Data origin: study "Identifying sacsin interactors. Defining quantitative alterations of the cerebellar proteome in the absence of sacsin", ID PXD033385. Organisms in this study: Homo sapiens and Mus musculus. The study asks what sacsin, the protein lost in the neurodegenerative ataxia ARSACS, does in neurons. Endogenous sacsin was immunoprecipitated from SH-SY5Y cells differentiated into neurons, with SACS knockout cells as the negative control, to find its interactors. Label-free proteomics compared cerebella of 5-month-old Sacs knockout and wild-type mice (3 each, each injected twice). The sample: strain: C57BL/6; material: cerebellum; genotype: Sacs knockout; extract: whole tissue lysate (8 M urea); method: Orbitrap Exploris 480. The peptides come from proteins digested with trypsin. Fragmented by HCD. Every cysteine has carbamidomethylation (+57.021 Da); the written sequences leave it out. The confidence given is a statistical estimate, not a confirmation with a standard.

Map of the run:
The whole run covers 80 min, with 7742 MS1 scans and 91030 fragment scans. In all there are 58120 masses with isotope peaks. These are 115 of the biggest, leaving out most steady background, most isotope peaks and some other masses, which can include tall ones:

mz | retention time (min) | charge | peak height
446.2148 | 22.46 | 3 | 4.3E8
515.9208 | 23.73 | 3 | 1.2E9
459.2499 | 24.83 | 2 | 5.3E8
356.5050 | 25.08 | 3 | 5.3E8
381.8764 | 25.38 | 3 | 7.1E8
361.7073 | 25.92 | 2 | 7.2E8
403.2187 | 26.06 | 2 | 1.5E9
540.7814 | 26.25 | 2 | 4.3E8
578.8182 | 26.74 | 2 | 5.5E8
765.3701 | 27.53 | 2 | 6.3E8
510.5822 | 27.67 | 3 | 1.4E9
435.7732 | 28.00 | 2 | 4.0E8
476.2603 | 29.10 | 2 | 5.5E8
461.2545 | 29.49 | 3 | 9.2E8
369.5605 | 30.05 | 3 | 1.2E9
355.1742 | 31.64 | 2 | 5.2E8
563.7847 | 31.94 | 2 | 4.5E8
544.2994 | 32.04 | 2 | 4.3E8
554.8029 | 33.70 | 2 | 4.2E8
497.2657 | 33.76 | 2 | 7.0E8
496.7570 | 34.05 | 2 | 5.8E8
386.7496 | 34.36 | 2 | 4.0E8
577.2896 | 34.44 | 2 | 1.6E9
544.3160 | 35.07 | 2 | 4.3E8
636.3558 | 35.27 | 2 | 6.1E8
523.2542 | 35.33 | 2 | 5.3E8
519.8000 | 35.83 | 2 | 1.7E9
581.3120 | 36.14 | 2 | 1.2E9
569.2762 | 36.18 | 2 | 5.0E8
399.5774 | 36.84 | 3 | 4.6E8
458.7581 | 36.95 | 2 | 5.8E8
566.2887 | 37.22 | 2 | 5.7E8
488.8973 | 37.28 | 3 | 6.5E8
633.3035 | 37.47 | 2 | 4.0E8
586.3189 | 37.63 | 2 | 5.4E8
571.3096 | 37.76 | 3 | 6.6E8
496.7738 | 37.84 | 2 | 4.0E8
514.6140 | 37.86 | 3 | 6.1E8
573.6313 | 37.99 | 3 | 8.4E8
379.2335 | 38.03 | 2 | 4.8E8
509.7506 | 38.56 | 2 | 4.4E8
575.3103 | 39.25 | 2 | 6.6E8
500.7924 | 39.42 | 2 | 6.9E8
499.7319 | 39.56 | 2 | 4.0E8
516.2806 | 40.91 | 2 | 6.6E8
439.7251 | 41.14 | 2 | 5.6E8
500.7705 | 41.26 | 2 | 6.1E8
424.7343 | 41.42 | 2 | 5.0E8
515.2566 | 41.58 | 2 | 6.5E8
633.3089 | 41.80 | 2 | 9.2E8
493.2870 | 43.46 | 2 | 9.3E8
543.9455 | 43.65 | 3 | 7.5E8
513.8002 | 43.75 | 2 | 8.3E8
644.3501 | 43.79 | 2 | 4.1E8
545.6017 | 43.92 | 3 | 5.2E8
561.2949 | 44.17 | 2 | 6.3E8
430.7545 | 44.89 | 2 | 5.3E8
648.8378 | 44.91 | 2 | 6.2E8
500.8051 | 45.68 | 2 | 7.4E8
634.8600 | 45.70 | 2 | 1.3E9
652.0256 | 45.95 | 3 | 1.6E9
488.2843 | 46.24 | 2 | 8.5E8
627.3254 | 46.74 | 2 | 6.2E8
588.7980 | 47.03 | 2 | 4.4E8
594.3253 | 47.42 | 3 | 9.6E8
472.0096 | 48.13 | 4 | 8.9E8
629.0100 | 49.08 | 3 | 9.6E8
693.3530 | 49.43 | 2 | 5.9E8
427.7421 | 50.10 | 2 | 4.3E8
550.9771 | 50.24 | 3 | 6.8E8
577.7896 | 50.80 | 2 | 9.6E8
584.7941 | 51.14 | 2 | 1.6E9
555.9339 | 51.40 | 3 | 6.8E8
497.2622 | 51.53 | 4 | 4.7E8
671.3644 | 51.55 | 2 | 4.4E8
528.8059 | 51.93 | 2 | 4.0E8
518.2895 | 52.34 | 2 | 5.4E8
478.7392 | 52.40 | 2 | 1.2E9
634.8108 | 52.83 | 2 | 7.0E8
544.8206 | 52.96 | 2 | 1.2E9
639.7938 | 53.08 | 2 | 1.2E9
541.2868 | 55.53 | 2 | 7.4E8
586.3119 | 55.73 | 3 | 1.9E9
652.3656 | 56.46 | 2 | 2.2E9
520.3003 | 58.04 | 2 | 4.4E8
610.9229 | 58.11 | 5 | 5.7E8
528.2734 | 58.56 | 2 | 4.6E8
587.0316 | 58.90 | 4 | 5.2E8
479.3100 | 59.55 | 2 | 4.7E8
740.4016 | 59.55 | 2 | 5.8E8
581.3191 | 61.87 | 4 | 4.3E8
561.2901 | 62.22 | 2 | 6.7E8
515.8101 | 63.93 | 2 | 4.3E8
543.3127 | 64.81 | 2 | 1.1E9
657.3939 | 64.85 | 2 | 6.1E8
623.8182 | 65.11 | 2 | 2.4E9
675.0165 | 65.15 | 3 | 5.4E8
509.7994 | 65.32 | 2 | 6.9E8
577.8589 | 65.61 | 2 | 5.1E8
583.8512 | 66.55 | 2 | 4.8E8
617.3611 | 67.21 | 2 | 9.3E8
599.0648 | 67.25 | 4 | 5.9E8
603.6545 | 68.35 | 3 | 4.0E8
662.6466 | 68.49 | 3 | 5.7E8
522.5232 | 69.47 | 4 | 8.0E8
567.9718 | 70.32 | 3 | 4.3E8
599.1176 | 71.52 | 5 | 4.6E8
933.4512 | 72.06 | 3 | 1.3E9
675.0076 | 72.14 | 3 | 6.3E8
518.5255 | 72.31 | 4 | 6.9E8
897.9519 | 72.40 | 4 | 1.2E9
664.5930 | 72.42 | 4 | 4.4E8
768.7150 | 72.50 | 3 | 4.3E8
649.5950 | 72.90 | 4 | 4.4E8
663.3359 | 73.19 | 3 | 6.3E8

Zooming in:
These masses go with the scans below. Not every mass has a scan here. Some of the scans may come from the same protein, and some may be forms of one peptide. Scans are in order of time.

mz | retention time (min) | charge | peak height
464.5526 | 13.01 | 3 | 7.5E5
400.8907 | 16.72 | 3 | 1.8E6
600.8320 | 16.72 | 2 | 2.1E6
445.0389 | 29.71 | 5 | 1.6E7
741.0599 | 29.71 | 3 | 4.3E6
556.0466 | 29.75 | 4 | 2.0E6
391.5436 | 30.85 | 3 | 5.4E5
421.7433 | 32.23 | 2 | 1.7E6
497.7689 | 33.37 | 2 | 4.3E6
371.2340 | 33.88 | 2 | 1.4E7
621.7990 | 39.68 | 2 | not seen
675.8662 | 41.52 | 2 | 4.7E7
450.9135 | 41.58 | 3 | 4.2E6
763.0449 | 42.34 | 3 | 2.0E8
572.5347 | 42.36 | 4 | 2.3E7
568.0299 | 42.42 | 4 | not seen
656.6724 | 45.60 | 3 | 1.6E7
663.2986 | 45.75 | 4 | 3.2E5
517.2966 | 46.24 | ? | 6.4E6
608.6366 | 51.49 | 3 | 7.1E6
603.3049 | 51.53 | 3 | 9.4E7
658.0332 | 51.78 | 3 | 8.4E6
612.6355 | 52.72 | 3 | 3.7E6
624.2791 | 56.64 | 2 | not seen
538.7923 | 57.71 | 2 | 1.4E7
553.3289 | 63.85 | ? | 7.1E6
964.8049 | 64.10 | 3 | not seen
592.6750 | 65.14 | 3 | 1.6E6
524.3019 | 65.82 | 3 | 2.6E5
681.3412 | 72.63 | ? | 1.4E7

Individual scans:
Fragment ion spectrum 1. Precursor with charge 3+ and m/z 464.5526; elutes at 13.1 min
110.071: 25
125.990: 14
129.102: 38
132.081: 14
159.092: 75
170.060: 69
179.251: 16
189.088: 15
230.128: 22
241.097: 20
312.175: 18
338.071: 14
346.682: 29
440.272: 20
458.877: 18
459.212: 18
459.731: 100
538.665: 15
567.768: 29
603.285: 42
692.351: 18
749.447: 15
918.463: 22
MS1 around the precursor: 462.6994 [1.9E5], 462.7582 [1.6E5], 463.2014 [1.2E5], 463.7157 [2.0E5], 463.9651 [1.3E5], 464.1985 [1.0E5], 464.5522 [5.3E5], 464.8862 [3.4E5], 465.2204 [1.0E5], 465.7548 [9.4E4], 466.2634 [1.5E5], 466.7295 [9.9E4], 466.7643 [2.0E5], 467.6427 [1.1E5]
Ranked matches:
1) WASEPEHDHRK (prob. 99%)
Marked peaks:
459.731 → y(7)++
159.092 → immonium W
603.285 → y(10)++
129.102 → y(1)-H2O
567.768 → y(9)++
346.682 → y(5)++
110.071 → immonium H
230.128 → a(2)
440.272 → y(3)
692.351 → y(5)
459.212 → p-NH3+++ isotope
458.877 → p-NH3+++

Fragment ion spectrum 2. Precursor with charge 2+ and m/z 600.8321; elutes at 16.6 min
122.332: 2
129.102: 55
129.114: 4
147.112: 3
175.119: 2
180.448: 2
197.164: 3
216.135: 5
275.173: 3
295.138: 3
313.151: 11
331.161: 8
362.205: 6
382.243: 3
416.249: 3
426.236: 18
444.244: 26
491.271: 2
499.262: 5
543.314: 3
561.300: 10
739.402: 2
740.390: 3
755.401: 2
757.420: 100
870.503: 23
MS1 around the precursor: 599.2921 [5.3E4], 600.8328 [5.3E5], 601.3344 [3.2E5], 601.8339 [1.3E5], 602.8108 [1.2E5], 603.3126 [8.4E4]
Ranked matches:
1) DSKLPVAQSQK (prob. 99%)
Marked peaks:
757.420 → y(7)
129.102 → y(1)-H2O
444.244 → b(4)
870.503 → y(8)
426.236 → b(4)-H2O
313.151 → b(3)-H2O
561.300 → y(5)
331.161 → b(3)
362.205 → y(3)
216.135 → int. SK
147.112 → y(1)
416.249 → a(4)
740.390 → y(7)-NH3
275.173 → y(2)
543.314 → y(10)++
739.402 → y(7)-H2O

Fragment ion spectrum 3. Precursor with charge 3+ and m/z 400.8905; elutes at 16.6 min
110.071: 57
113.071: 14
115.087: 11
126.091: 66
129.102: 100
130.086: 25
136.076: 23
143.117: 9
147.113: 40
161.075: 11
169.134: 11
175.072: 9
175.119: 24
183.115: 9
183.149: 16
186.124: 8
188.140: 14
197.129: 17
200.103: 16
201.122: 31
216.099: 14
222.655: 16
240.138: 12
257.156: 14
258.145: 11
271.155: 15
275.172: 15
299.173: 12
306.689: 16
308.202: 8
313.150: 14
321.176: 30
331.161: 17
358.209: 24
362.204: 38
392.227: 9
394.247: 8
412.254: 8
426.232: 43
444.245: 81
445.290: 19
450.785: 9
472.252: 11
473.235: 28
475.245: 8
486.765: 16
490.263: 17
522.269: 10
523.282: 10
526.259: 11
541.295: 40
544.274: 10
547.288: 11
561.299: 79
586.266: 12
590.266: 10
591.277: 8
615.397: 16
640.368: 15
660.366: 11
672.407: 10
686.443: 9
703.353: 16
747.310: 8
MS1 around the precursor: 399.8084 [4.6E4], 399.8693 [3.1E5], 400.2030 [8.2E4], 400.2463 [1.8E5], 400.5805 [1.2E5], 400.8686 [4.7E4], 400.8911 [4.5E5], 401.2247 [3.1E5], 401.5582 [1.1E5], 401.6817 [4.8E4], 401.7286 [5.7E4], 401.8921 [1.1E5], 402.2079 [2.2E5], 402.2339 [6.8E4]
Same neutral mass as scan 2, at another charge and at about the same time. The peaks in common include scan 2's b(3), b(4), y(1), y(2), y(3) and y(5).
Ranked matches:
1) DSKLPVAQSQK (prob. 99%)
Marked peaks:
129.102 → y(1)-H2O
444.245 → b(4)
561.299 → y(5)
426.232 → b(4)-H2O
147.113 → y(1)
541.295 → b(5)
362.204 → y(3)
473.235 → y(4)-NH3
130.086 → y(1)-NH3
490.263 → y(4)
197.129 → int. PV
331.161 → b(3)
200.103 → int. AQ
640.368 → b(6)
271.155 → b(5)++
275.172 → y(2)
313.150 → b(3)-H2O
216.099 → int. QS
299.173 → int. VAQ
472.252 → y(4)-H2O
660.366 → y(6)
258.145 → y(2)-NH3
169.134 → int. PV-CO
544.274 → y(5)-NH3
523.282 → b(5)-H2O
175.072 → a(2)

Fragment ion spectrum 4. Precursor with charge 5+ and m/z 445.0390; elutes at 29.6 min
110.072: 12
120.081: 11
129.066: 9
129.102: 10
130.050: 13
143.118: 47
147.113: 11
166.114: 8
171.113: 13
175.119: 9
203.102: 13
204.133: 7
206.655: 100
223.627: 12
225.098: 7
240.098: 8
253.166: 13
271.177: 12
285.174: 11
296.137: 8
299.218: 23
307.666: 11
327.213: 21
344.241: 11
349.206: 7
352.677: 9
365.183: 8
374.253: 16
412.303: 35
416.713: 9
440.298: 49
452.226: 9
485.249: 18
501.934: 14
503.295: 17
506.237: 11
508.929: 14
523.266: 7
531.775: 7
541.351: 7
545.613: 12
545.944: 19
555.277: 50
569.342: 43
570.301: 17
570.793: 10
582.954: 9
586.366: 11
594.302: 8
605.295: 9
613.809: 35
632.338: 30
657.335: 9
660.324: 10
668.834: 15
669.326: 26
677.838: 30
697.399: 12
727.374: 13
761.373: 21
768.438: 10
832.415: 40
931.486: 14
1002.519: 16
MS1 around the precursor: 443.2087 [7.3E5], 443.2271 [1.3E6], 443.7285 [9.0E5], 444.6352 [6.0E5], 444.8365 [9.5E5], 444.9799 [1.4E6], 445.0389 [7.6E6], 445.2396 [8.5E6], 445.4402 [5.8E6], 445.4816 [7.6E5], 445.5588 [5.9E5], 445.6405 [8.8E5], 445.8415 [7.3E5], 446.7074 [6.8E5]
Ranked matches:
1) LRGIEQAVQSHAVAEEEARK (prob. 99%)
Marked peaks:
440.298 → b(4)
143.118 → int. GI-CO
569.342 → b(5)
832.415 → y(7)
613.809 → y(11)++
412.303 → a(4)
632.338 → y(5)
677.838 → y(12)++
669.326 → y(12)-NH3++
299.218 → a(3)
761.373 → y(6)
327.213 → b(3)
485.249 → y(13)+++
570.301 → y(10)++
503.295 → y(4)
374.253 → y(3)
1002.519 → y(9)
668.834 → y(12)-H2O++
508.929 → y(14)+++
931.486 → y(8)
171.113 → int. GI
727.374 → y(13)++
253.166 → b(2)-NH3
697.399 → b(6)
110.072 → immonium H
307.666 → y(5)-H2O++
285.174 → b(5)++
147.113 → y(1)
768.438 → b(7)
129.102 → y(1)-H2O
605.295 → y(11)-NH3++
452.226 → y(12)+++
416.713 → y(7)++
296.137 → int. SHA
349.206 → b(6)++
225.098 → int. SH

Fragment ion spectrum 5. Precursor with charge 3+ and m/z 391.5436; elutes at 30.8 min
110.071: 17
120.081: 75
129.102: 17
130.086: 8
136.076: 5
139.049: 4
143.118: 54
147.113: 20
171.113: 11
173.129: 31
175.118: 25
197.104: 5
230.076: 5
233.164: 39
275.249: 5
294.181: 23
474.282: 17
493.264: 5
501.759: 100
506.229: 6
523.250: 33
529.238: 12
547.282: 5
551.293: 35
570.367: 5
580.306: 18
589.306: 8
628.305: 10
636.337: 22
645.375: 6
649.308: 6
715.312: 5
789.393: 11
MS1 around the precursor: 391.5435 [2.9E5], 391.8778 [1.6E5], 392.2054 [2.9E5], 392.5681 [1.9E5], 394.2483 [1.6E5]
Ranked matches:
1) AVGRAEDWIR (prob. 99%)
Marked peaks:
501.759 → y(8)++
143.118 → a(2)
551.293 → y(9)++
175.118 → y(1)
474.282 → y(3)
171.113 → b(2)
789.393 → y(6)
589.306 → y(4)

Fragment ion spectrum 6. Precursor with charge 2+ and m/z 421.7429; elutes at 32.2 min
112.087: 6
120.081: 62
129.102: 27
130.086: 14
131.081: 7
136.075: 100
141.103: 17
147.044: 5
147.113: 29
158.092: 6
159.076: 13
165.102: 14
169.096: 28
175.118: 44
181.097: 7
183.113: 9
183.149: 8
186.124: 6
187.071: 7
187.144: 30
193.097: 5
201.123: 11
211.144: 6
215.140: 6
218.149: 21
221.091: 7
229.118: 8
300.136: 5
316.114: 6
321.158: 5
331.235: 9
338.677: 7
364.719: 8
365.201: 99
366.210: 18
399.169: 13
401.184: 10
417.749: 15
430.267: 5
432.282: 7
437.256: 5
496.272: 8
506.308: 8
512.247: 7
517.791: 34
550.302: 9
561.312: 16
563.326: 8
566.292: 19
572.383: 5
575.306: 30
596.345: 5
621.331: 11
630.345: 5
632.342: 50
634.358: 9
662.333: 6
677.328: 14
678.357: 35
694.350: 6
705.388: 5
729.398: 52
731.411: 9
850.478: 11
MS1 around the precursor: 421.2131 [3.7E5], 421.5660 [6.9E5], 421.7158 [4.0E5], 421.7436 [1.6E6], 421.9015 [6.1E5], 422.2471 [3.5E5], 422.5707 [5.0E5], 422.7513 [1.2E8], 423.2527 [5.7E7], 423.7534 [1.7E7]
Ranked matches:
1) IPAM(+15.99)T(-18.01)IAK (prob. 85%)
Marked peaks:
365.201 → y(7)++
729.398 → y(7)
632.342 → y(6)
678.357 → b(7)-H2O
147.113 → y(1)
129.102 → y(1)-H2O
218.149 → y(2)
561.312 → y(5)
130.086 → y(1)-NH3
399.169 → int. PAM(+15.99)T(-18.01)
201.123 → y(2)-NH3
331.235 → y(3)
183.149 → a(2)
512.247 → b(5)
211.144 → b(2)

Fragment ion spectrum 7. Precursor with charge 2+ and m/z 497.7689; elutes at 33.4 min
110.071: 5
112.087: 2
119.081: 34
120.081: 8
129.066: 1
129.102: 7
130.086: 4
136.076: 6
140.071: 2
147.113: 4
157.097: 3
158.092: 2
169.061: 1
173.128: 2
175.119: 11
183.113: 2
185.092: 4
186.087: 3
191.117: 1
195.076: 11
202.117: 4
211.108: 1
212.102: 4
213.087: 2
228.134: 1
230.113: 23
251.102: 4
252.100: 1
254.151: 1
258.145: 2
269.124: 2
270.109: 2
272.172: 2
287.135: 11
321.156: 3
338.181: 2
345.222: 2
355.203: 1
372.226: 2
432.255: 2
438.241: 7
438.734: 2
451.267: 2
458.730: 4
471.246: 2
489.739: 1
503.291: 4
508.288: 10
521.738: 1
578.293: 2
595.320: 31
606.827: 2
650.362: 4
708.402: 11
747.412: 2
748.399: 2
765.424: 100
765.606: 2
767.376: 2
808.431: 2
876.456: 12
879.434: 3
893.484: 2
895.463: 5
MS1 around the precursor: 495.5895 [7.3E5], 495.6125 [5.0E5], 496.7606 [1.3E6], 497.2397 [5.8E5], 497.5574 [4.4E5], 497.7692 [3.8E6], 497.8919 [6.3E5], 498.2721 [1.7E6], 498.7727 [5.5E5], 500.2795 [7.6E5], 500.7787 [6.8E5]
Ranked matches:
1) TQGLSGLYR (prob. 99%)
Marked peaks:
765.424 → y(7)
595.320 → y(5)
230.113 → b(2)
876.456 → y(8)-NH3
287.135 → b(3)
175.119 → y(1)
708.402 → y(6)
508.288 → y(4)
438.241 → y(8)-H2O++
136.076 → immonium Y
212.102 → b(2)-H2O
202.117 → a(2)
321.156 → y(2)-NH3
186.087 → int. QG
893.484 → y(8)
338.181 → y(2)
748.399 → y(7)-NH3
269.124 → b(3)-H2O
747.412 → y(7)-H2O
213.087 → b(2)-NH3
451.267 → y(3)
578.293 → y(5)-NH3
158.092 → y(1)-NH3
270.109 → b(3)-NH3
438.734 → y(8)-NH3++
112.087 → immonium R-NH3
258.145 → int. GLS
Looks chimeric with: LNDFASAVR/2 at m/z 496.76, with b(2) 228.134, y(3) 345.222, y(4) 432.255, y(5) 503.291, y(6) 650.362, y(8) 879.434

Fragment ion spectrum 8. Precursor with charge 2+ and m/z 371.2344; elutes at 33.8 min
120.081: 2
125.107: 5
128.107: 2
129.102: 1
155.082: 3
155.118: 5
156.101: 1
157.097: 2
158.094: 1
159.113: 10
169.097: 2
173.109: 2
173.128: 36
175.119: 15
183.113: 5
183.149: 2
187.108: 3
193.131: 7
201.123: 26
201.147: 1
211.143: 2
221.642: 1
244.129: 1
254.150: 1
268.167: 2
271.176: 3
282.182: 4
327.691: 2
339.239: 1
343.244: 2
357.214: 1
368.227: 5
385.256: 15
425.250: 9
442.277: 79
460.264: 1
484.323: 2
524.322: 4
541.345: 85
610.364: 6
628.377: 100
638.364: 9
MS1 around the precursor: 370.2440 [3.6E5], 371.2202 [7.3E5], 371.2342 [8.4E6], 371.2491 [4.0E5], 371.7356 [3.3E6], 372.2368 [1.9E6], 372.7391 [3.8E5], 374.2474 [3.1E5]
Ranked matches:
1) LSVGPLR (prob. 98%)
Marked peaks:
628.377 → y(6)
541.345 → y(5)
442.277 → y(4)
173.128 → a(2)
201.123 → b(2)
175.119 → y(1)
385.256 → y(3)
159.113 → int. SV-CO
425.250 → y(4)-NH3
610.364 → y(6)-H2O
368.227 → y(3)-NH3
183.113 → b(2)-H2O
282.182 → b(3)-H2O
524.322 → y(5)-NH3
271.176 → y(5)++
187.108 → int. SV
155.082 → int. GP
157.097 → int. VG
169.097 → int. SV-H2O
183.149 → int. PL-CO
268.167 → int. GPL
211.143 → int. PL
254.150 → int. VGP
129.102 → int. VG-CO
357.214 → b(4)
221.642 → y(4)++
244.129 → int. SVG
158.094 → y(1)-NH3

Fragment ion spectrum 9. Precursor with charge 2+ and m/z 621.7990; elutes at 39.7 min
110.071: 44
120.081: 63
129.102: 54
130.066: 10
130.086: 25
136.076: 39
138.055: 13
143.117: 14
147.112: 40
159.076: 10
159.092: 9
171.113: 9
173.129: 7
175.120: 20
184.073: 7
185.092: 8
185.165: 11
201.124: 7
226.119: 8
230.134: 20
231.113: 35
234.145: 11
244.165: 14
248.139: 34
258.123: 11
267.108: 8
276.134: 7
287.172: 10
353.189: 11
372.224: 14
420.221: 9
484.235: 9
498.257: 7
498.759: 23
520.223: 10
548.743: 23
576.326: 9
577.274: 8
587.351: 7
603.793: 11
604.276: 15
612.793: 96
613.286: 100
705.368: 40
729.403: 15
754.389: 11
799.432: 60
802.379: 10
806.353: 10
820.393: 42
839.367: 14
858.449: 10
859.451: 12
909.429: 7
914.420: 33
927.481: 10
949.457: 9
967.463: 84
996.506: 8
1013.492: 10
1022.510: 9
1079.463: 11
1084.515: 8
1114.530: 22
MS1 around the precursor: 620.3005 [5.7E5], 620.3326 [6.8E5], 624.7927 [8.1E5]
Ranked matches:
1) QFFDERWSK (prob. 99%)
Marked peaks:
613.286 → p-NH3++
612.793 → p-H2O++
967.463 → y(7)
120.081 → immonium F
129.102 → y(1)-H2O
820.393 → y(6)
147.112 → y(1)
705.368 → y(5)
248.139 → a(2)
130.086 → y(1)-NH3
548.743 → b(8)++
1114.530 → y(8)
353.189 → y(5)++
1079.463 → b(8)-NH3
258.123 → b(2)-H2O
234.145 → y(2)
520.223 → b(4)-H2O
802.379 → y(6)-H2O
806.353 → b(6)-NH3
949.457 → y(7)-H2O
484.235 → y(7)++
159.092 → immonium W
576.326 → y(4)
420.221 → y(3)
276.134 → b(2)

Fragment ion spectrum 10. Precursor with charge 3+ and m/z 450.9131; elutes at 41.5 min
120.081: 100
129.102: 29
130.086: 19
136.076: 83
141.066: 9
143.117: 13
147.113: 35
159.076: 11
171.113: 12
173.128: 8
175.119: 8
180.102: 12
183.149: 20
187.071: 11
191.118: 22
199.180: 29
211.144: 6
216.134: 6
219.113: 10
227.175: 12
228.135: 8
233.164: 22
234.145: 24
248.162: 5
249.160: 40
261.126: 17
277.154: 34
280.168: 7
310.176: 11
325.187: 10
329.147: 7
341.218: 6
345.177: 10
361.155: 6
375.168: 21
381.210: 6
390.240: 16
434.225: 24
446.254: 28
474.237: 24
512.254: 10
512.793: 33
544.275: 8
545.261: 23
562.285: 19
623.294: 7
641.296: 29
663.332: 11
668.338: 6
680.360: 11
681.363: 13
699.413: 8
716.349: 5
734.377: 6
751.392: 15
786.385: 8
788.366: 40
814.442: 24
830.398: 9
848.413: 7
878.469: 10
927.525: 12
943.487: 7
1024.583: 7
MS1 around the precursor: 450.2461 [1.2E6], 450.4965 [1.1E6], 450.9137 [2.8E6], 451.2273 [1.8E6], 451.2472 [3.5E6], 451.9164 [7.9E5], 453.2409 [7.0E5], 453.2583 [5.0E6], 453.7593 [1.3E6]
Ranked matches:
1) YLILNATQAESK (prob. 99%)
Marked peaks:
136.076 → immonium Y
249.160 → a(2)
147.113 → y(1)
277.154 → b(2)
129.102 → y(1)-H2O
234.145 → y(2)
434.225 → y(4)
545.261 → y(5)-NH3
562.285 → y(5)
130.086 → y(1)-NH3
390.240 → b(3)
663.332 → y(6)
345.177 → y(3)-H2O
830.398 → y(8)-H2O
544.275 → y(5)-H2O
848.413 → y(8)
943.487 → y(9)-H2O
329.147 → int. QAE
341.218 → int. ILN
216.134 → y(2)-H2O
734.377 → y(7)
Looks chimeric with: IM(+15.99)NVIGEPIDERGPIK/4 at m/z 449.99, with b(2) 261.126, b(3) 375.168, b(4) 474.237, y(6) 699.413, y(7) 814.442, y(8) 927.525, y(9) 1024.583

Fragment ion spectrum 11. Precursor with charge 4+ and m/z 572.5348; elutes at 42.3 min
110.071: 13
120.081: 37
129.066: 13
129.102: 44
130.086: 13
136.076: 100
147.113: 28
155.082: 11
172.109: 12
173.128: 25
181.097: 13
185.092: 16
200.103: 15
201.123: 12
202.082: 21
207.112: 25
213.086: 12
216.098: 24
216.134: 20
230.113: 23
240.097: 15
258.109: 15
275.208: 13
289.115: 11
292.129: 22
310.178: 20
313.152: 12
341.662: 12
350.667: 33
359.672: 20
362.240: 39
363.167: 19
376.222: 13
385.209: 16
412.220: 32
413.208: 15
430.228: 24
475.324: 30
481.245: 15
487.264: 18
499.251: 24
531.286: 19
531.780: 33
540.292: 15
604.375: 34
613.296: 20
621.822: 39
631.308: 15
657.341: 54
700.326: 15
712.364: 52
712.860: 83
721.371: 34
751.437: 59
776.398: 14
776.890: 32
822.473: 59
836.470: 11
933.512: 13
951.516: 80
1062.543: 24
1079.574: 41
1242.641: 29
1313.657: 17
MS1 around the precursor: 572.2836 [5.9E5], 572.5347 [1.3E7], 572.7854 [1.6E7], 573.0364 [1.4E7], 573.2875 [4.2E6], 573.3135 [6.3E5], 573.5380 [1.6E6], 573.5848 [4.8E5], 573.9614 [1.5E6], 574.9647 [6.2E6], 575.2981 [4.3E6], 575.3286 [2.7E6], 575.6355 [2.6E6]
Ranked matches:
1) QTTVSNSQQAYQEAFEISKK (prob. 99%)
Marked peaks:
136.076 → immonium Y
712.860 → y(12)-NH3++
951.516 → y(8)
751.437 → y(6)
822.473 → y(7)
657.341 → y(11)++
712.364 → y(12)-H2O++
129.102 → y(1)-H2O
1079.574 → y(9)
362.240 → y(3)
621.822 → y(10)++
120.081 → immonium F
721.371 → y(12)++
531.780 → y(9)-NH3++
412.220 → b(4)-H2O
776.890 → y(13)-NH3++
475.324 → y(4)
1242.641 → y(10)
147.113 → y(1)
173.128 → int. TV-CO
499.251 → b(5)-H2O
1062.543 → y(9)-NH3
430.228 → b(4)
216.098 → int. SQ
230.113 → b(2)
292.129 → int. YQ
202.082 → int. SN
216.134 → int. SK
613.296 → b(6)-H2O
531.286 → y(9)-H2O++
363.167 → int. QAY
700.326 → b(7)-H2O
240.097 → int. QE-H2O
200.103 → int. QA
481.245 → y(12)+++
258.109 → int. QE
413.208 → b(4)-NH3
540.292 → y(9)++
631.308 → b(6)
776.398 → y(13)-H2O++
275.208 → y(2)
376.222 → y(6)++
933.512 → y(8)-H2O
130.086 → y(1)-NH3
172.109 → int. QA-CO
313.152 → b(3)-H2O
201.123 → int. TV
213.086 → b(2)-NH3
289.115 → int. SNS

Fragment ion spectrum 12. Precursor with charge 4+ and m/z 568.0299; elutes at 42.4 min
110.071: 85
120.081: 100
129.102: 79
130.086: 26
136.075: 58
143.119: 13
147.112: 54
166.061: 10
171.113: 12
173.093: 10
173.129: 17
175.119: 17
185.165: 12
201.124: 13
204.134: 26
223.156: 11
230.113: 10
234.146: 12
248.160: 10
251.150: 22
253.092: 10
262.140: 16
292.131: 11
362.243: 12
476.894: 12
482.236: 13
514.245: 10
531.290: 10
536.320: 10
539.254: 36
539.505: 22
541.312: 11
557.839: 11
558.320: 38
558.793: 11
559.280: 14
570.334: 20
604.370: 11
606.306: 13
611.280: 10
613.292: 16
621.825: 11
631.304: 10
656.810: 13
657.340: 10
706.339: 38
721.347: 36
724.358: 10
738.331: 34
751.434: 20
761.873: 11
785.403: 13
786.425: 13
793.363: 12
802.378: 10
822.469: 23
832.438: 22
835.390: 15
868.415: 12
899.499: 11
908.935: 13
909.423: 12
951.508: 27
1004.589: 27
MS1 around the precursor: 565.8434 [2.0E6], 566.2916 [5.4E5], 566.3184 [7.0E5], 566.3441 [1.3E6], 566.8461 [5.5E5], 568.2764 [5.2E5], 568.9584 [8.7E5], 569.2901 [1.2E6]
Relative to scan 11, this peptide measures about 18.02 Da lighter. The peaks in common include that scan's b(6), y(1), y(3), y(6), y(7), y(8), y(10)++ and y(11)++.
Ranked matches:
1) QTTVSNS(-18.01)QQAYQEAFEISKK (prob. 60%)
2) QTT(-18.01)VSNSQQAYQEAFEISKK (prob. 15%)
3) QTTVS(-18.01)NSQQAYQEAFEISKK (prob. 10%)
Marked peaks under the best match:
120.081 → immonium F
129.102 → y(1)-H2O
136.075 → immonium Y
147.112 → y(1)
951.508 → y(8)
130.086 → y(1)-NH3
822.469 → y(7)
251.150 → y(6)+++
751.434 → y(6)
613.292 → b(6)-H2O
785.403 → y(13)++
868.415 → y(15)-NH3++
362.243 → y(3)
604.370 → y(5)
621.825 → y(10)++
531.290 → y(9)-H2O++
230.113 → b(2)
657.340 → y(11)++
631.304 → b(6)

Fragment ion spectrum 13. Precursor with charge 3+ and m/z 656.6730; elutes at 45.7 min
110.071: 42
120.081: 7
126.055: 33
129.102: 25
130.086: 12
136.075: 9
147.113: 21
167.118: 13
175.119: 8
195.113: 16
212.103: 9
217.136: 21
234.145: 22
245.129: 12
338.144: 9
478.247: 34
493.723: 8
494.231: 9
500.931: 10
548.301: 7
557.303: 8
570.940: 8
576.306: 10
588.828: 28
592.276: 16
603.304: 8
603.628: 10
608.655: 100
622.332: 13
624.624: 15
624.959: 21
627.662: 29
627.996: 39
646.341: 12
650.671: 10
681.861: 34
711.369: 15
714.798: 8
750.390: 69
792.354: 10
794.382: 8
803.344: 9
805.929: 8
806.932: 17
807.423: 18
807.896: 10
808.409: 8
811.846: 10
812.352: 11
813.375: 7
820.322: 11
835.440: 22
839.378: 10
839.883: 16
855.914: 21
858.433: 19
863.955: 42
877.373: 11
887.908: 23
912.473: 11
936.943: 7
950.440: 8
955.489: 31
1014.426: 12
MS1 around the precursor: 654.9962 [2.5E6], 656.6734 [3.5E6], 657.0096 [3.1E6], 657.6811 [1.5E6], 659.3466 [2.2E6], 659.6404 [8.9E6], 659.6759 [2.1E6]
Ranked matches:
1) SGPGGLHADLLRGDSFVGGR (prob. 99%)
Marked peaks:
608.655 → y(18)+++
750.390 → y(14)++
863.955 → y(17)++
110.071 → immonium H
627.996 → y(19)+++ isotope
681.861 → y(13)++
627.662 → y(19)+++
588.828 → y(11)++
835.440 → y(16)++
806.932 → y(15)++
622.332 → y(6)
646.341 → y(12)++
912.473 → y(18)++
576.306 → y(17)+++
650.671 → p-H2O+++
212.103 → int. GPG
338.144 → b(5)-H2O
175.119 → y(1)
794.382 → y(8)
120.081 → immonium F

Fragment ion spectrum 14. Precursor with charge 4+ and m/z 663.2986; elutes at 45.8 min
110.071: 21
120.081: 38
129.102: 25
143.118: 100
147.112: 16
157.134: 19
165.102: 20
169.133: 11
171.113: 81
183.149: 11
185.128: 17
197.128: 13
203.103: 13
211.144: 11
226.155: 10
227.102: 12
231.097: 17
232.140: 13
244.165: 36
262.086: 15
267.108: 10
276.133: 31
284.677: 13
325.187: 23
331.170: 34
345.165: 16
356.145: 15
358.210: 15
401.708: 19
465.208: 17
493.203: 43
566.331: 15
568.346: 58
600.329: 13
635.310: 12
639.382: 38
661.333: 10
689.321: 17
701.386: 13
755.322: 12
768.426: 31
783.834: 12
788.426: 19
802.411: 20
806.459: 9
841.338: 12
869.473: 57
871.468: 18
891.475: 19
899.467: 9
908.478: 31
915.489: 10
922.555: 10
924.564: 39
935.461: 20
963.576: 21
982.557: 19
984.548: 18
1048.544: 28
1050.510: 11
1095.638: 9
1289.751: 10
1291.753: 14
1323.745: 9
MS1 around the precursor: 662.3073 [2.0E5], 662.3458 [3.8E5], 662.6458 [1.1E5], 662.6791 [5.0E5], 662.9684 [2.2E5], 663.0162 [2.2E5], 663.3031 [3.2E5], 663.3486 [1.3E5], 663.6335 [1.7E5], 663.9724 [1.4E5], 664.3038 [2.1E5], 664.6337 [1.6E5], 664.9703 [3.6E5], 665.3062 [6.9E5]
Ranked matches:
1) ALAEEVEVQDGPNDDGEMFM(+15.99)RPGK (prob. 30%)
2) ALAEEVEVQDGPNDDGEM(+15.99)FMRPGK (prob. 30%)
Marked peaks under the best match:
120.081 → immonium F
129.102 → y(1)-H2O
157.134 → a(2)
185.128 → b(2)
147.112 → y(1)
783.834 → y(14)++
841.338 → y(15)++
755.322 → y(13)++
Looks chimeric with: VAPEEHPMLLTEAPLNPK/3 at m/z 662.69, with b(2) 171.113, y(2) 244.165, y(3) 358.210, y(5) 568.346, y(6) 639.382, y(7) 768.426, y(8) 869.473, y(9) 982.557, y(10) 1095.638

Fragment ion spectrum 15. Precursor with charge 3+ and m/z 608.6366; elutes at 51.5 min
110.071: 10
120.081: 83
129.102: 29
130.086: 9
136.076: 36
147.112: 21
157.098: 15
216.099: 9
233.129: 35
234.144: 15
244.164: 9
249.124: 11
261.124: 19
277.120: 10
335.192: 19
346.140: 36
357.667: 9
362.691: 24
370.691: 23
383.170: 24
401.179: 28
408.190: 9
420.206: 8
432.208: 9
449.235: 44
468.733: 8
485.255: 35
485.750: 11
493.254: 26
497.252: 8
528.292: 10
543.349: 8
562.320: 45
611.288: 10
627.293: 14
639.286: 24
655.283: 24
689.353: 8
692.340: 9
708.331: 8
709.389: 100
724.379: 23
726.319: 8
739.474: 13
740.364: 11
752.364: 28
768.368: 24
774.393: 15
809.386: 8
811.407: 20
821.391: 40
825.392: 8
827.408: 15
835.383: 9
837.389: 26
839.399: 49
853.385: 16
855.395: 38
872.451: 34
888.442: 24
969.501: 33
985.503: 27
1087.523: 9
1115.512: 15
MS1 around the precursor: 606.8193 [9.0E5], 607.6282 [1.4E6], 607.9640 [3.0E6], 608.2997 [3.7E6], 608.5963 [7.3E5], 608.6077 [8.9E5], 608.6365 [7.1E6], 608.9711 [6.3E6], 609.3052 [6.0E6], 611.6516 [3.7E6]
Ranked matches:
1) FDRGYISP(+15.99)YFINTSK (prob. 60%)
Marked peaks:
709.389 → y(6)
120.081 → immonium F
839.399 → b(7)
562.320 → y(5)
449.235 → y(4)
821.391 → b(7)-H2O
136.076 → immonium Y
872.451 → y(7)
129.102 → y(1)-H2O
752.364 → b(6)
985.503 → y(8)
493.254 → y(8)++
639.286 → b(5)
724.379 → a(6)
147.112 → y(1)
811.407 → a(7)
335.192 → y(3)
234.144 → y(2)
1115.512 → b(9)
249.124 → int. P(+15.99)Y-CO
277.120 → int. P(+15.99)Y
130.086 → y(1)-NH3
1087.523 → a(9)
432.208 → y(4)-NH3
216.099 → int. NT
420.206 → b(7)++

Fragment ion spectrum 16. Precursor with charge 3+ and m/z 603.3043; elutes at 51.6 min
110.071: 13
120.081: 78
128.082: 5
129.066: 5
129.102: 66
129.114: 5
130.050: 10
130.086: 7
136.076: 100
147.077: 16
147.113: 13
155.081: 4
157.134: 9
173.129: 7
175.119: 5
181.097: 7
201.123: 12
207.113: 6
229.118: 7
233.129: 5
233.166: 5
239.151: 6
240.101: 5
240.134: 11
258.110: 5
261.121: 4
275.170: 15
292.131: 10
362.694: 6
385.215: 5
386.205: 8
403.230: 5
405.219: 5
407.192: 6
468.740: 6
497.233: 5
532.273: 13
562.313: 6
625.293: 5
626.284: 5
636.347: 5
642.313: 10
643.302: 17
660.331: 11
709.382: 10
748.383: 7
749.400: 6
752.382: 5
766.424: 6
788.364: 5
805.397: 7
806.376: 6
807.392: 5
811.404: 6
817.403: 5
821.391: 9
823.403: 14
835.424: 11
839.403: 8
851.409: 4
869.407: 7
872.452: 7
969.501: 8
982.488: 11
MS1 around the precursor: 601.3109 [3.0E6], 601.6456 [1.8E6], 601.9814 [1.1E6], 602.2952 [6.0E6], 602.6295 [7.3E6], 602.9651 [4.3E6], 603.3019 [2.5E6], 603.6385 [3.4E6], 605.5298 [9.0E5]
Ranked matches:
1) FDRGYISPYFINTSK (prob. 90%)
Marked peaks:
136.076 → immonium Y
120.081 → immonium F
129.102 → y(1)-H2O
147.113 → y(1)
709.382 → y(6)
821.391 → b(7)-H2O
969.501 → y(8)
839.403 → b(7)
872.452 → y(7)
130.086 → y(1)-NH3
811.404 → a(7)
468.740 → b(8)++
562.313 → y(5)
129.114 → immonium R
752.382 → b(6)

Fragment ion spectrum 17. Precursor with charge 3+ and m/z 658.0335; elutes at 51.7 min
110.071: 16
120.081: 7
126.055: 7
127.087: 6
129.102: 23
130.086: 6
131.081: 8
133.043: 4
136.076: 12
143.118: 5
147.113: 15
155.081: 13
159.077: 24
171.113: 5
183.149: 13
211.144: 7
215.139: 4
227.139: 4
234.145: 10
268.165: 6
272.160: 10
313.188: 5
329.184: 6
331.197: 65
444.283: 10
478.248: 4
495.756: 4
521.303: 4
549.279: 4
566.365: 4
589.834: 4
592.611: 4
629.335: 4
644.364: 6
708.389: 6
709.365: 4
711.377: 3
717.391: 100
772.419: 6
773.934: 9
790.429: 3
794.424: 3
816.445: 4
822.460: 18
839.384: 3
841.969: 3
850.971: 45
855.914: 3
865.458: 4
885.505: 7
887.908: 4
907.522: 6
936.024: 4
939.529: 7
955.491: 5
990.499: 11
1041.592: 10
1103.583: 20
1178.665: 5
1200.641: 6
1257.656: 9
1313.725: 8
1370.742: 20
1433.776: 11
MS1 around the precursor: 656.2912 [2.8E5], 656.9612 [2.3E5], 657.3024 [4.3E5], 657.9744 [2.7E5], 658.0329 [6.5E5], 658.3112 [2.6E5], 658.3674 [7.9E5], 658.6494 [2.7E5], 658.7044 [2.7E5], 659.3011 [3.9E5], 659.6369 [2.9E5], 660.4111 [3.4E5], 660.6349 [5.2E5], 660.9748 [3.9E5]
Ranked matches:
1) TGLGPLPGTHGVLQAEIPSK (prob. 99%)
Marked peaks:
717.391 → y(14)++
331.197 → y(3)
850.971 → y(17)++
159.077 → b(2)
129.102 → y(1)-H2O
822.460 → y(16)++
110.071 → immonium H
147.113 → y(1)
155.081 → int. GP
183.149 → int. PL-CO
1433.776 → y(14)
1041.592 → y(10)
234.145 → y(2)
444.283 → y(4)
272.160 → b(3)
773.934 → y(15)++
131.081 → a(2)
885.505 → y(8)
211.144 → int. PL
130.086 → y(1)-NH3
127.087 → int. GP-CO
329.184 → b(4)
708.389 → y(14)-H2O++
907.522 → y(18)++
268.165 → int. LGP
644.364 → y(6)
772.419 → y(7)
171.113 → int. GL
143.118 → int. GL-CO
1178.665 → y(11)
313.188 → y(3)-H2O
589.834 → y(11)++
521.303 → y(10)++
549.279 → int. PGTHGV
936.024 → y(19)++
841.969 → y(17)-H2O++

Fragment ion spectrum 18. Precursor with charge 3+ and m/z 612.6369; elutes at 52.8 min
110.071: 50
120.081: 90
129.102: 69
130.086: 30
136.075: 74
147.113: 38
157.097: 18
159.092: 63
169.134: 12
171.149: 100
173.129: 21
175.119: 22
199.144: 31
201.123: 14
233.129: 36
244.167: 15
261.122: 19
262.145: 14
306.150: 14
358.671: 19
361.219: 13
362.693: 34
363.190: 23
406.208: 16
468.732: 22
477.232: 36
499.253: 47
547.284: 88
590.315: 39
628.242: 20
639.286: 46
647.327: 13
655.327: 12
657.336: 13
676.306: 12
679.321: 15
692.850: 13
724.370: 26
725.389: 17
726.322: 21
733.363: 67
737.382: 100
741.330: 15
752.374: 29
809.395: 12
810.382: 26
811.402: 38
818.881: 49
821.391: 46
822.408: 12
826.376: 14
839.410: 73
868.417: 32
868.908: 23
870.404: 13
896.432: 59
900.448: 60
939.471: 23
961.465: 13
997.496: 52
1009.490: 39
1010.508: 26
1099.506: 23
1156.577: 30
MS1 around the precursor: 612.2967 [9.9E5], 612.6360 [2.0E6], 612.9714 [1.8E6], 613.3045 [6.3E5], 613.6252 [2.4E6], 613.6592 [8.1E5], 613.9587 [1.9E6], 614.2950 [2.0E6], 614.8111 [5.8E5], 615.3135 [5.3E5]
Relative to scan 16, this peptide measures about 28.00 Da heavier. The peaks in common include scan 16's b(6), b(7), b(8)++ and y(1). Shifted by that mass: scan 16's y(5) to 590.315, y(6) to 737.382, y(7) to 900.448, y(8) to 997.496.
Ranked matches:
1) FDRGYISPYFINTS(+27.99)K (prob. 85%)
2) FDRGYISPYFINT(+27.99)SK (prob. 5%)
Marked peaks under the best match:
737.382 → y(6)
120.081 → immonium F
136.075 → immonium Y
839.410 → b(7)
129.102 → y(1)-H2O
900.448 → y(7)
997.496 → y(8)
499.253 → y(8)++
821.391 → b(7)-H2O
639.286 → b(5)
590.315 → y(5)
147.113 → y(1)
477.232 → y(4)
130.086 → y(1)-NH3
752.374 → b(6)
363.190 → y(3)
1099.506 → b(9)
468.732 → b(8)++
262.145 → y(2)

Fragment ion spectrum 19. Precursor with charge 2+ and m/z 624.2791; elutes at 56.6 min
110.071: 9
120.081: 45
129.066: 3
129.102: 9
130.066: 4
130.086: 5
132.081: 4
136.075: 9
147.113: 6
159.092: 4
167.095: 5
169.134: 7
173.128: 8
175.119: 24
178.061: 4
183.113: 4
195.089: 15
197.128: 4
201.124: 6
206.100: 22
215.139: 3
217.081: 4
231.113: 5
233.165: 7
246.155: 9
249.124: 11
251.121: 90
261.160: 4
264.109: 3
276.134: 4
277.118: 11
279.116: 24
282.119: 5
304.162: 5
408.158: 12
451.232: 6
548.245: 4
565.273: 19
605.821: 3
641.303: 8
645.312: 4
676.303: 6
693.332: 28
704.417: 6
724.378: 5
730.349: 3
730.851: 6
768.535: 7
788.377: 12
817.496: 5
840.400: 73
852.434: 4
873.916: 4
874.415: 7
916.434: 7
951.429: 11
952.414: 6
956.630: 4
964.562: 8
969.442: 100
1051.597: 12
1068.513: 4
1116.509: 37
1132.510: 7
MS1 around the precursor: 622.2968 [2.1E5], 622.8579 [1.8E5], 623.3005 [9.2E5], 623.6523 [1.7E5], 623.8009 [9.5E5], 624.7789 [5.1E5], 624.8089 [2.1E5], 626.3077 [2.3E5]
Ranked matches:
1) MFEFQNFER (prob. 99%)
Marked peaks:
969.442 → y(7)
251.121 → a(2)
840.400 → y(6)
120.081 → immonium F
1116.509 → y(8)
693.332 → y(5)
175.119 → y(1)
279.116 → b(2)
565.273 → y(4)
408.158 → b(3)
951.429 → y(7)-H2O
249.124 → int. FE-CO
277.118 → int. FE
952.414 → y(7)-NH3
451.232 → y(3)
676.303 → y(5)-NH3
304.162 → y(2)
276.134 → int. FQ
548.245 → y(4)-NH3

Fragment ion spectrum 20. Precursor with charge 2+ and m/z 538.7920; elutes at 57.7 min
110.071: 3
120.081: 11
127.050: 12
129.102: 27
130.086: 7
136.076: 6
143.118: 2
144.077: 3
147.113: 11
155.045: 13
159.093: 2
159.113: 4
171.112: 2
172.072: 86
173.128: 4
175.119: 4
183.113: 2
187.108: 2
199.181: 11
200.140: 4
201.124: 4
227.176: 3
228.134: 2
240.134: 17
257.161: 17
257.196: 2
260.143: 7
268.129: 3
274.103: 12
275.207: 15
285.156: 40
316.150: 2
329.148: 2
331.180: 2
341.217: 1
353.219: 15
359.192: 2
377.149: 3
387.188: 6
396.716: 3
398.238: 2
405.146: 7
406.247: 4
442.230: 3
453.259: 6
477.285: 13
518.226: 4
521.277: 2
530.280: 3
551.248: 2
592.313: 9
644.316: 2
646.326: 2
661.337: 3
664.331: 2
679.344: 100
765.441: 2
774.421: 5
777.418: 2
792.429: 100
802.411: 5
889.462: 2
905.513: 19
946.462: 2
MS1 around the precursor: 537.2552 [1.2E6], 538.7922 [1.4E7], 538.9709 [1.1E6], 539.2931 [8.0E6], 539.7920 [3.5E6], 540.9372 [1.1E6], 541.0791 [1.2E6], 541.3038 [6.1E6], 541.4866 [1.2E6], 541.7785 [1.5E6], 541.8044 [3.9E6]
Ranked matches:
1) GNIISDAMKK (prob. 99%)
Marked peaks:
679.344 → y(6)
792.429 → y(7)
172.072 → b(2)
285.156 → b(3)
129.102 → y(1)-H2O
905.513 → y(8)
257.161 → a(3)
275.207 → y(2)
477.285 → y(4)
155.045 → b(2)-NH3
274.103 → int. SDA
147.113 → y(1)
199.181 → int. II-CO
592.313 → y(5)
405.146 → int. SDAM
260.143 → int. MK
130.086 → y(1)-NH3
453.259 → y(8)++
387.188 → int. ISDA
774.421 → y(7)-H2O
406.247 → y(3)
201.124 → int. IS
200.140 → int. NI-CO
173.128 → int. IS-CO
268.129 → b(3)-NH3
530.280 → p-NH3++
144.077 → a(2)
661.337 → y(6)-H2O
227.176 → int. II
396.716 → y(7)++
316.150 → int. ISD
257.196 → y(2)-H2O
228.134 → int. NI
398.238 → b(4)
183.113 → int. IS-H2O
331.180 → int. AMK
341.217 → int. NII

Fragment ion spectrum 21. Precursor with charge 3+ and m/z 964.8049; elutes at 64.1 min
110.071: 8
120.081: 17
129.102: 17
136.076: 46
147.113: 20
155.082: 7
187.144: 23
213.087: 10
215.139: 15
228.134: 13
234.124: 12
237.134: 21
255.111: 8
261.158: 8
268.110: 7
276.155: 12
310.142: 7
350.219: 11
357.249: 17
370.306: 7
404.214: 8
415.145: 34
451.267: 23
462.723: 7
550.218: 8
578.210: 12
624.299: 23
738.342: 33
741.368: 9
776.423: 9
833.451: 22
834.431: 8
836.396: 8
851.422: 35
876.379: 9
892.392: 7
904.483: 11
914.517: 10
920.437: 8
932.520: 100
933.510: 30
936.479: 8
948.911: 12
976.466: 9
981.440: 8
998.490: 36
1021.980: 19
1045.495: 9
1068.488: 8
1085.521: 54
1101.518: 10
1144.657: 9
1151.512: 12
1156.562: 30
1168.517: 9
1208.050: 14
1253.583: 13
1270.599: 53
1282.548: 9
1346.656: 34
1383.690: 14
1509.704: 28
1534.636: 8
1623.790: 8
Ranked matches:
1) VHLTPVEGVPDSDYINASFINGYQEK (prob. 99%)
Marked peaks:
932.520 → b(9)
1085.521 → y(9)
1270.599 → y(11)
136.076 → immonium Y
998.490 → y(8)
851.422 → y(7)
415.145 → int. PDSD
1346.656 → b(13)
738.342 → y(6)
1156.562 → y(10)
1509.704 → b(14)
624.299 → y(5)
451.267 → b(4)
187.144 → int. LT-CO
833.451 → b(8)
237.134 → b(2)
147.113 → y(1)
1021.980 → y(18)-NH3++
129.102 → y(1)-H2O
120.081 → immonium F
215.139 → int. LT
1383.690 → y(12)
228.134 → int. IN
1253.583 → y(11)-NH3
276.155 → y(2)
578.210 → int. PDSDY
350.219 → b(3)
213.087 → int. PD
914.517 → b(9)-H2O
776.423 → b(7)
404.214 → y(3)
1068.488 → y(9)-NH3
110.071 → immonium H
261.158 → int. FI

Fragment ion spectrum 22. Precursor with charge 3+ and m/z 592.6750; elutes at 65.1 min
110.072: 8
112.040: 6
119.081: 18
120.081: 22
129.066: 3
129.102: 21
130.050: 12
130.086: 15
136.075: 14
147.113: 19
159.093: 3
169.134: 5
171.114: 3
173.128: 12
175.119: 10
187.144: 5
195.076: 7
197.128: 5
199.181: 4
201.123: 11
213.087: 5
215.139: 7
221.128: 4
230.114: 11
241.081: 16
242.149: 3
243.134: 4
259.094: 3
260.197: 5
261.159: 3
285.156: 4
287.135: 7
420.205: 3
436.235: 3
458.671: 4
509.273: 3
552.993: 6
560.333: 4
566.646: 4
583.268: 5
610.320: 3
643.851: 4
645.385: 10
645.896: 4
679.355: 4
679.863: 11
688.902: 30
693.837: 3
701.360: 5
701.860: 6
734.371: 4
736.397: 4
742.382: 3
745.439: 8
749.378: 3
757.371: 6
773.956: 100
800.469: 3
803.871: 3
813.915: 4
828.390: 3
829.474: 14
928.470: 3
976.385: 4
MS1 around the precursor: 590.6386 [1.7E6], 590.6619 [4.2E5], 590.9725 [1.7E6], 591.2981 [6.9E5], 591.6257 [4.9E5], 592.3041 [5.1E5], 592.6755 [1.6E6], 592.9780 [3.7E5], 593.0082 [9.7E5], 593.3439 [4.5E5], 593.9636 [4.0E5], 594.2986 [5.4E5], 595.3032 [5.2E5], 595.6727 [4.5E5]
Against scan 7, this peptide measures about 781.48 Da heavier. The peaks in common include scan 7's b(2), b(3) and y(1).
Ranked matches:
1) TQGLSGLYRGLGATLLR (prob. 90%)
Marked peaks:
773.956 → y(15)++
688.902 → y(13)++
829.474 → y(16)-NH3++
136.075 → immonium Y
173.128 → int. LS-CO
230.114 → b(2)
201.123 → int. LS
679.863 → b(14)-NH3++
175.119 → y(1)
645.385 → y(12)++
745.439 → y(14)++
287.135 → b(3)
215.139 → int. TL
197.128 → int. TL-H2O
187.144 → int. TL-CO
213.087 → b(2)-NH3
679.355 → b(14)-H2O++
736.397 → b(15)-NH3++
560.333 → y(10)++
129.066 → int. GA
242.149 → int. LGA
171.114 → int. GL

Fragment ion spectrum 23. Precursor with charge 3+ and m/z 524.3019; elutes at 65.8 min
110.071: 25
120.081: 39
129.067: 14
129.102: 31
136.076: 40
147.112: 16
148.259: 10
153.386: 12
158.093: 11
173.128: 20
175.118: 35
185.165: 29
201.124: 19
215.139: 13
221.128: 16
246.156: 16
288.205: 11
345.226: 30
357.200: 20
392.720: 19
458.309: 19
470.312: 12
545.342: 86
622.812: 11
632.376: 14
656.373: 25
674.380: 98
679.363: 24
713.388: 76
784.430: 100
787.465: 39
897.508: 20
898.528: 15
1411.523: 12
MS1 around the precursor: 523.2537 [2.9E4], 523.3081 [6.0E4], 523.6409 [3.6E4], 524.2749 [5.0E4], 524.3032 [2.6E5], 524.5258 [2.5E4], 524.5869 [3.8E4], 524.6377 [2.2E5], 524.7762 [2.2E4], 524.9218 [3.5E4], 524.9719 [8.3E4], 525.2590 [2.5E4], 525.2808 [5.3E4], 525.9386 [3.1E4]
Ranked matches:
1) IRTVQDALESLVAR (prob. 99%)
Marked peaks:
784.430 → b(7)
674.380 → y(6)
545.342 → y(5)
713.388 → b(6)
787.465 → y(7)
175.118 → y(1)
345.226 → y(3)
656.373 → y(6)-H2O
357.200 → b(6)++
897.508 → b(8)
173.128 → int. TV-CO
458.309 → y(4)
392.720 → b(7)++
201.124 → int. TV
246.156 → y(2)
470.312 → b(4)
158.093 → y(1)-NH3

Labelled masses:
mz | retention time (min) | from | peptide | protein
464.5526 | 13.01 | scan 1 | WASEPEHDHRK | Cyc1
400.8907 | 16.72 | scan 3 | DSKLPVAQSQK | Immt
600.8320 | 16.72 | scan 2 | DSKLPVAQSQK | Immt
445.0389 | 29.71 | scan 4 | LRGIEQAVQSHAVAEEEARK | Immt
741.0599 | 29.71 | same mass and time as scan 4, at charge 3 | LRGIEQAVQSHAVAEEEARK | Immt
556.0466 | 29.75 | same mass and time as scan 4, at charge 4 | LRGIEQAVQSHAVAEEEARK | Immt
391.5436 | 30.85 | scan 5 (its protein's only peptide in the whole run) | AVGRAEDWIR | Sema4f (rests on one peptide)
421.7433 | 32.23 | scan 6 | IPAM(+15.99)T(-18.01)IAK | Hspd1
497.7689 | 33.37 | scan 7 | TQGLSGLYR | Slc25a18
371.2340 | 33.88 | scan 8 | LSVGPLR | Cntnap2 (or a close relative)
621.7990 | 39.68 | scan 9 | QFFDERWSK | Dync1i2
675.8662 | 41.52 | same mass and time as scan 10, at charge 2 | YLILNATQAESK | Ywhab
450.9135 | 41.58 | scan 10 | YLILNATQAESK | Ywhab
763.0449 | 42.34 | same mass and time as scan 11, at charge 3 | QTTVSNSQQAYQEAFEISKK | Ywhab
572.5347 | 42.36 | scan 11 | QTTVSNSQQAYQEAFEISKK | Ywhab
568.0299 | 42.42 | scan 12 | QTTVSNS(-18.01)QQAYQEAFEISKK (site uncertain) | Ywhab
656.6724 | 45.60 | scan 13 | SGPGGLHADLLRGDSFVGGR | Aldh5a1
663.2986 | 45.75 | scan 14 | ALAEEVEVQDGPNDDGEMFM(+15.99)RPGK (only a guess) | Cyc1, if the peptide is right
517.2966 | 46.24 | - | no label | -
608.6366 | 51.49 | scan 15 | FDRGYISP(+15.99)YFINTSK (uncertain) | Hspd1, if the peptide is right
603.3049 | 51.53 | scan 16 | FDRGYISPYFINTSK | Hspd1
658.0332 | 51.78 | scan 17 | TGLGPLPGTHGVLQAEIPSK | Inpp5j
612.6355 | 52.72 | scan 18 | FDRGYISPYFINTS(+27.99)K (site uncertain) | Hspd1
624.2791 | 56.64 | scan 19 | MFEFQNFER | Mfn2
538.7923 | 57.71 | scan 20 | GNIISDAMKK | Hspd1
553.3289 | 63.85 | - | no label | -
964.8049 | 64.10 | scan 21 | VHLTPVEGVPDSDYINASFINGYQEK | Ptpra
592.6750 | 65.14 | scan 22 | TQGLSGLYRGLGATLLR | Slc25a18
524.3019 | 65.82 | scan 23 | IRTVQDALESLVAR | Usp10
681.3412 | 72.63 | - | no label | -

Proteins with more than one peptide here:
- Scans 2, 3 and 4: 2 peptides of MICOS complex subunit Mic60 (Immt, Q8CAQ8). These scans cover residues 120-130 and 545-564 of its 757 residues.
- Scans 6, 16, 18 and 20: 3 peptides of 60 kDa heat shock protein, mitochondrial (Hspd1, P63038). These scans cover residues 183-192, 219-233 and 474-481 of its 573 residues. Scan 15 may belong here too.
- Scans 7 and 22: 2 peptides of Mitochondrial glutamate carrier 2 (Slc25a18, Q9DB41). These scans cover residues 181-197 of its 320 residues.
- Scans 10, 11 and 12: 2 peptides of 14-3-3 protein beta/alpha (Ywhab, Q9CQV8). These scans cover residues 106-117 and 141-160 of its 246 residues.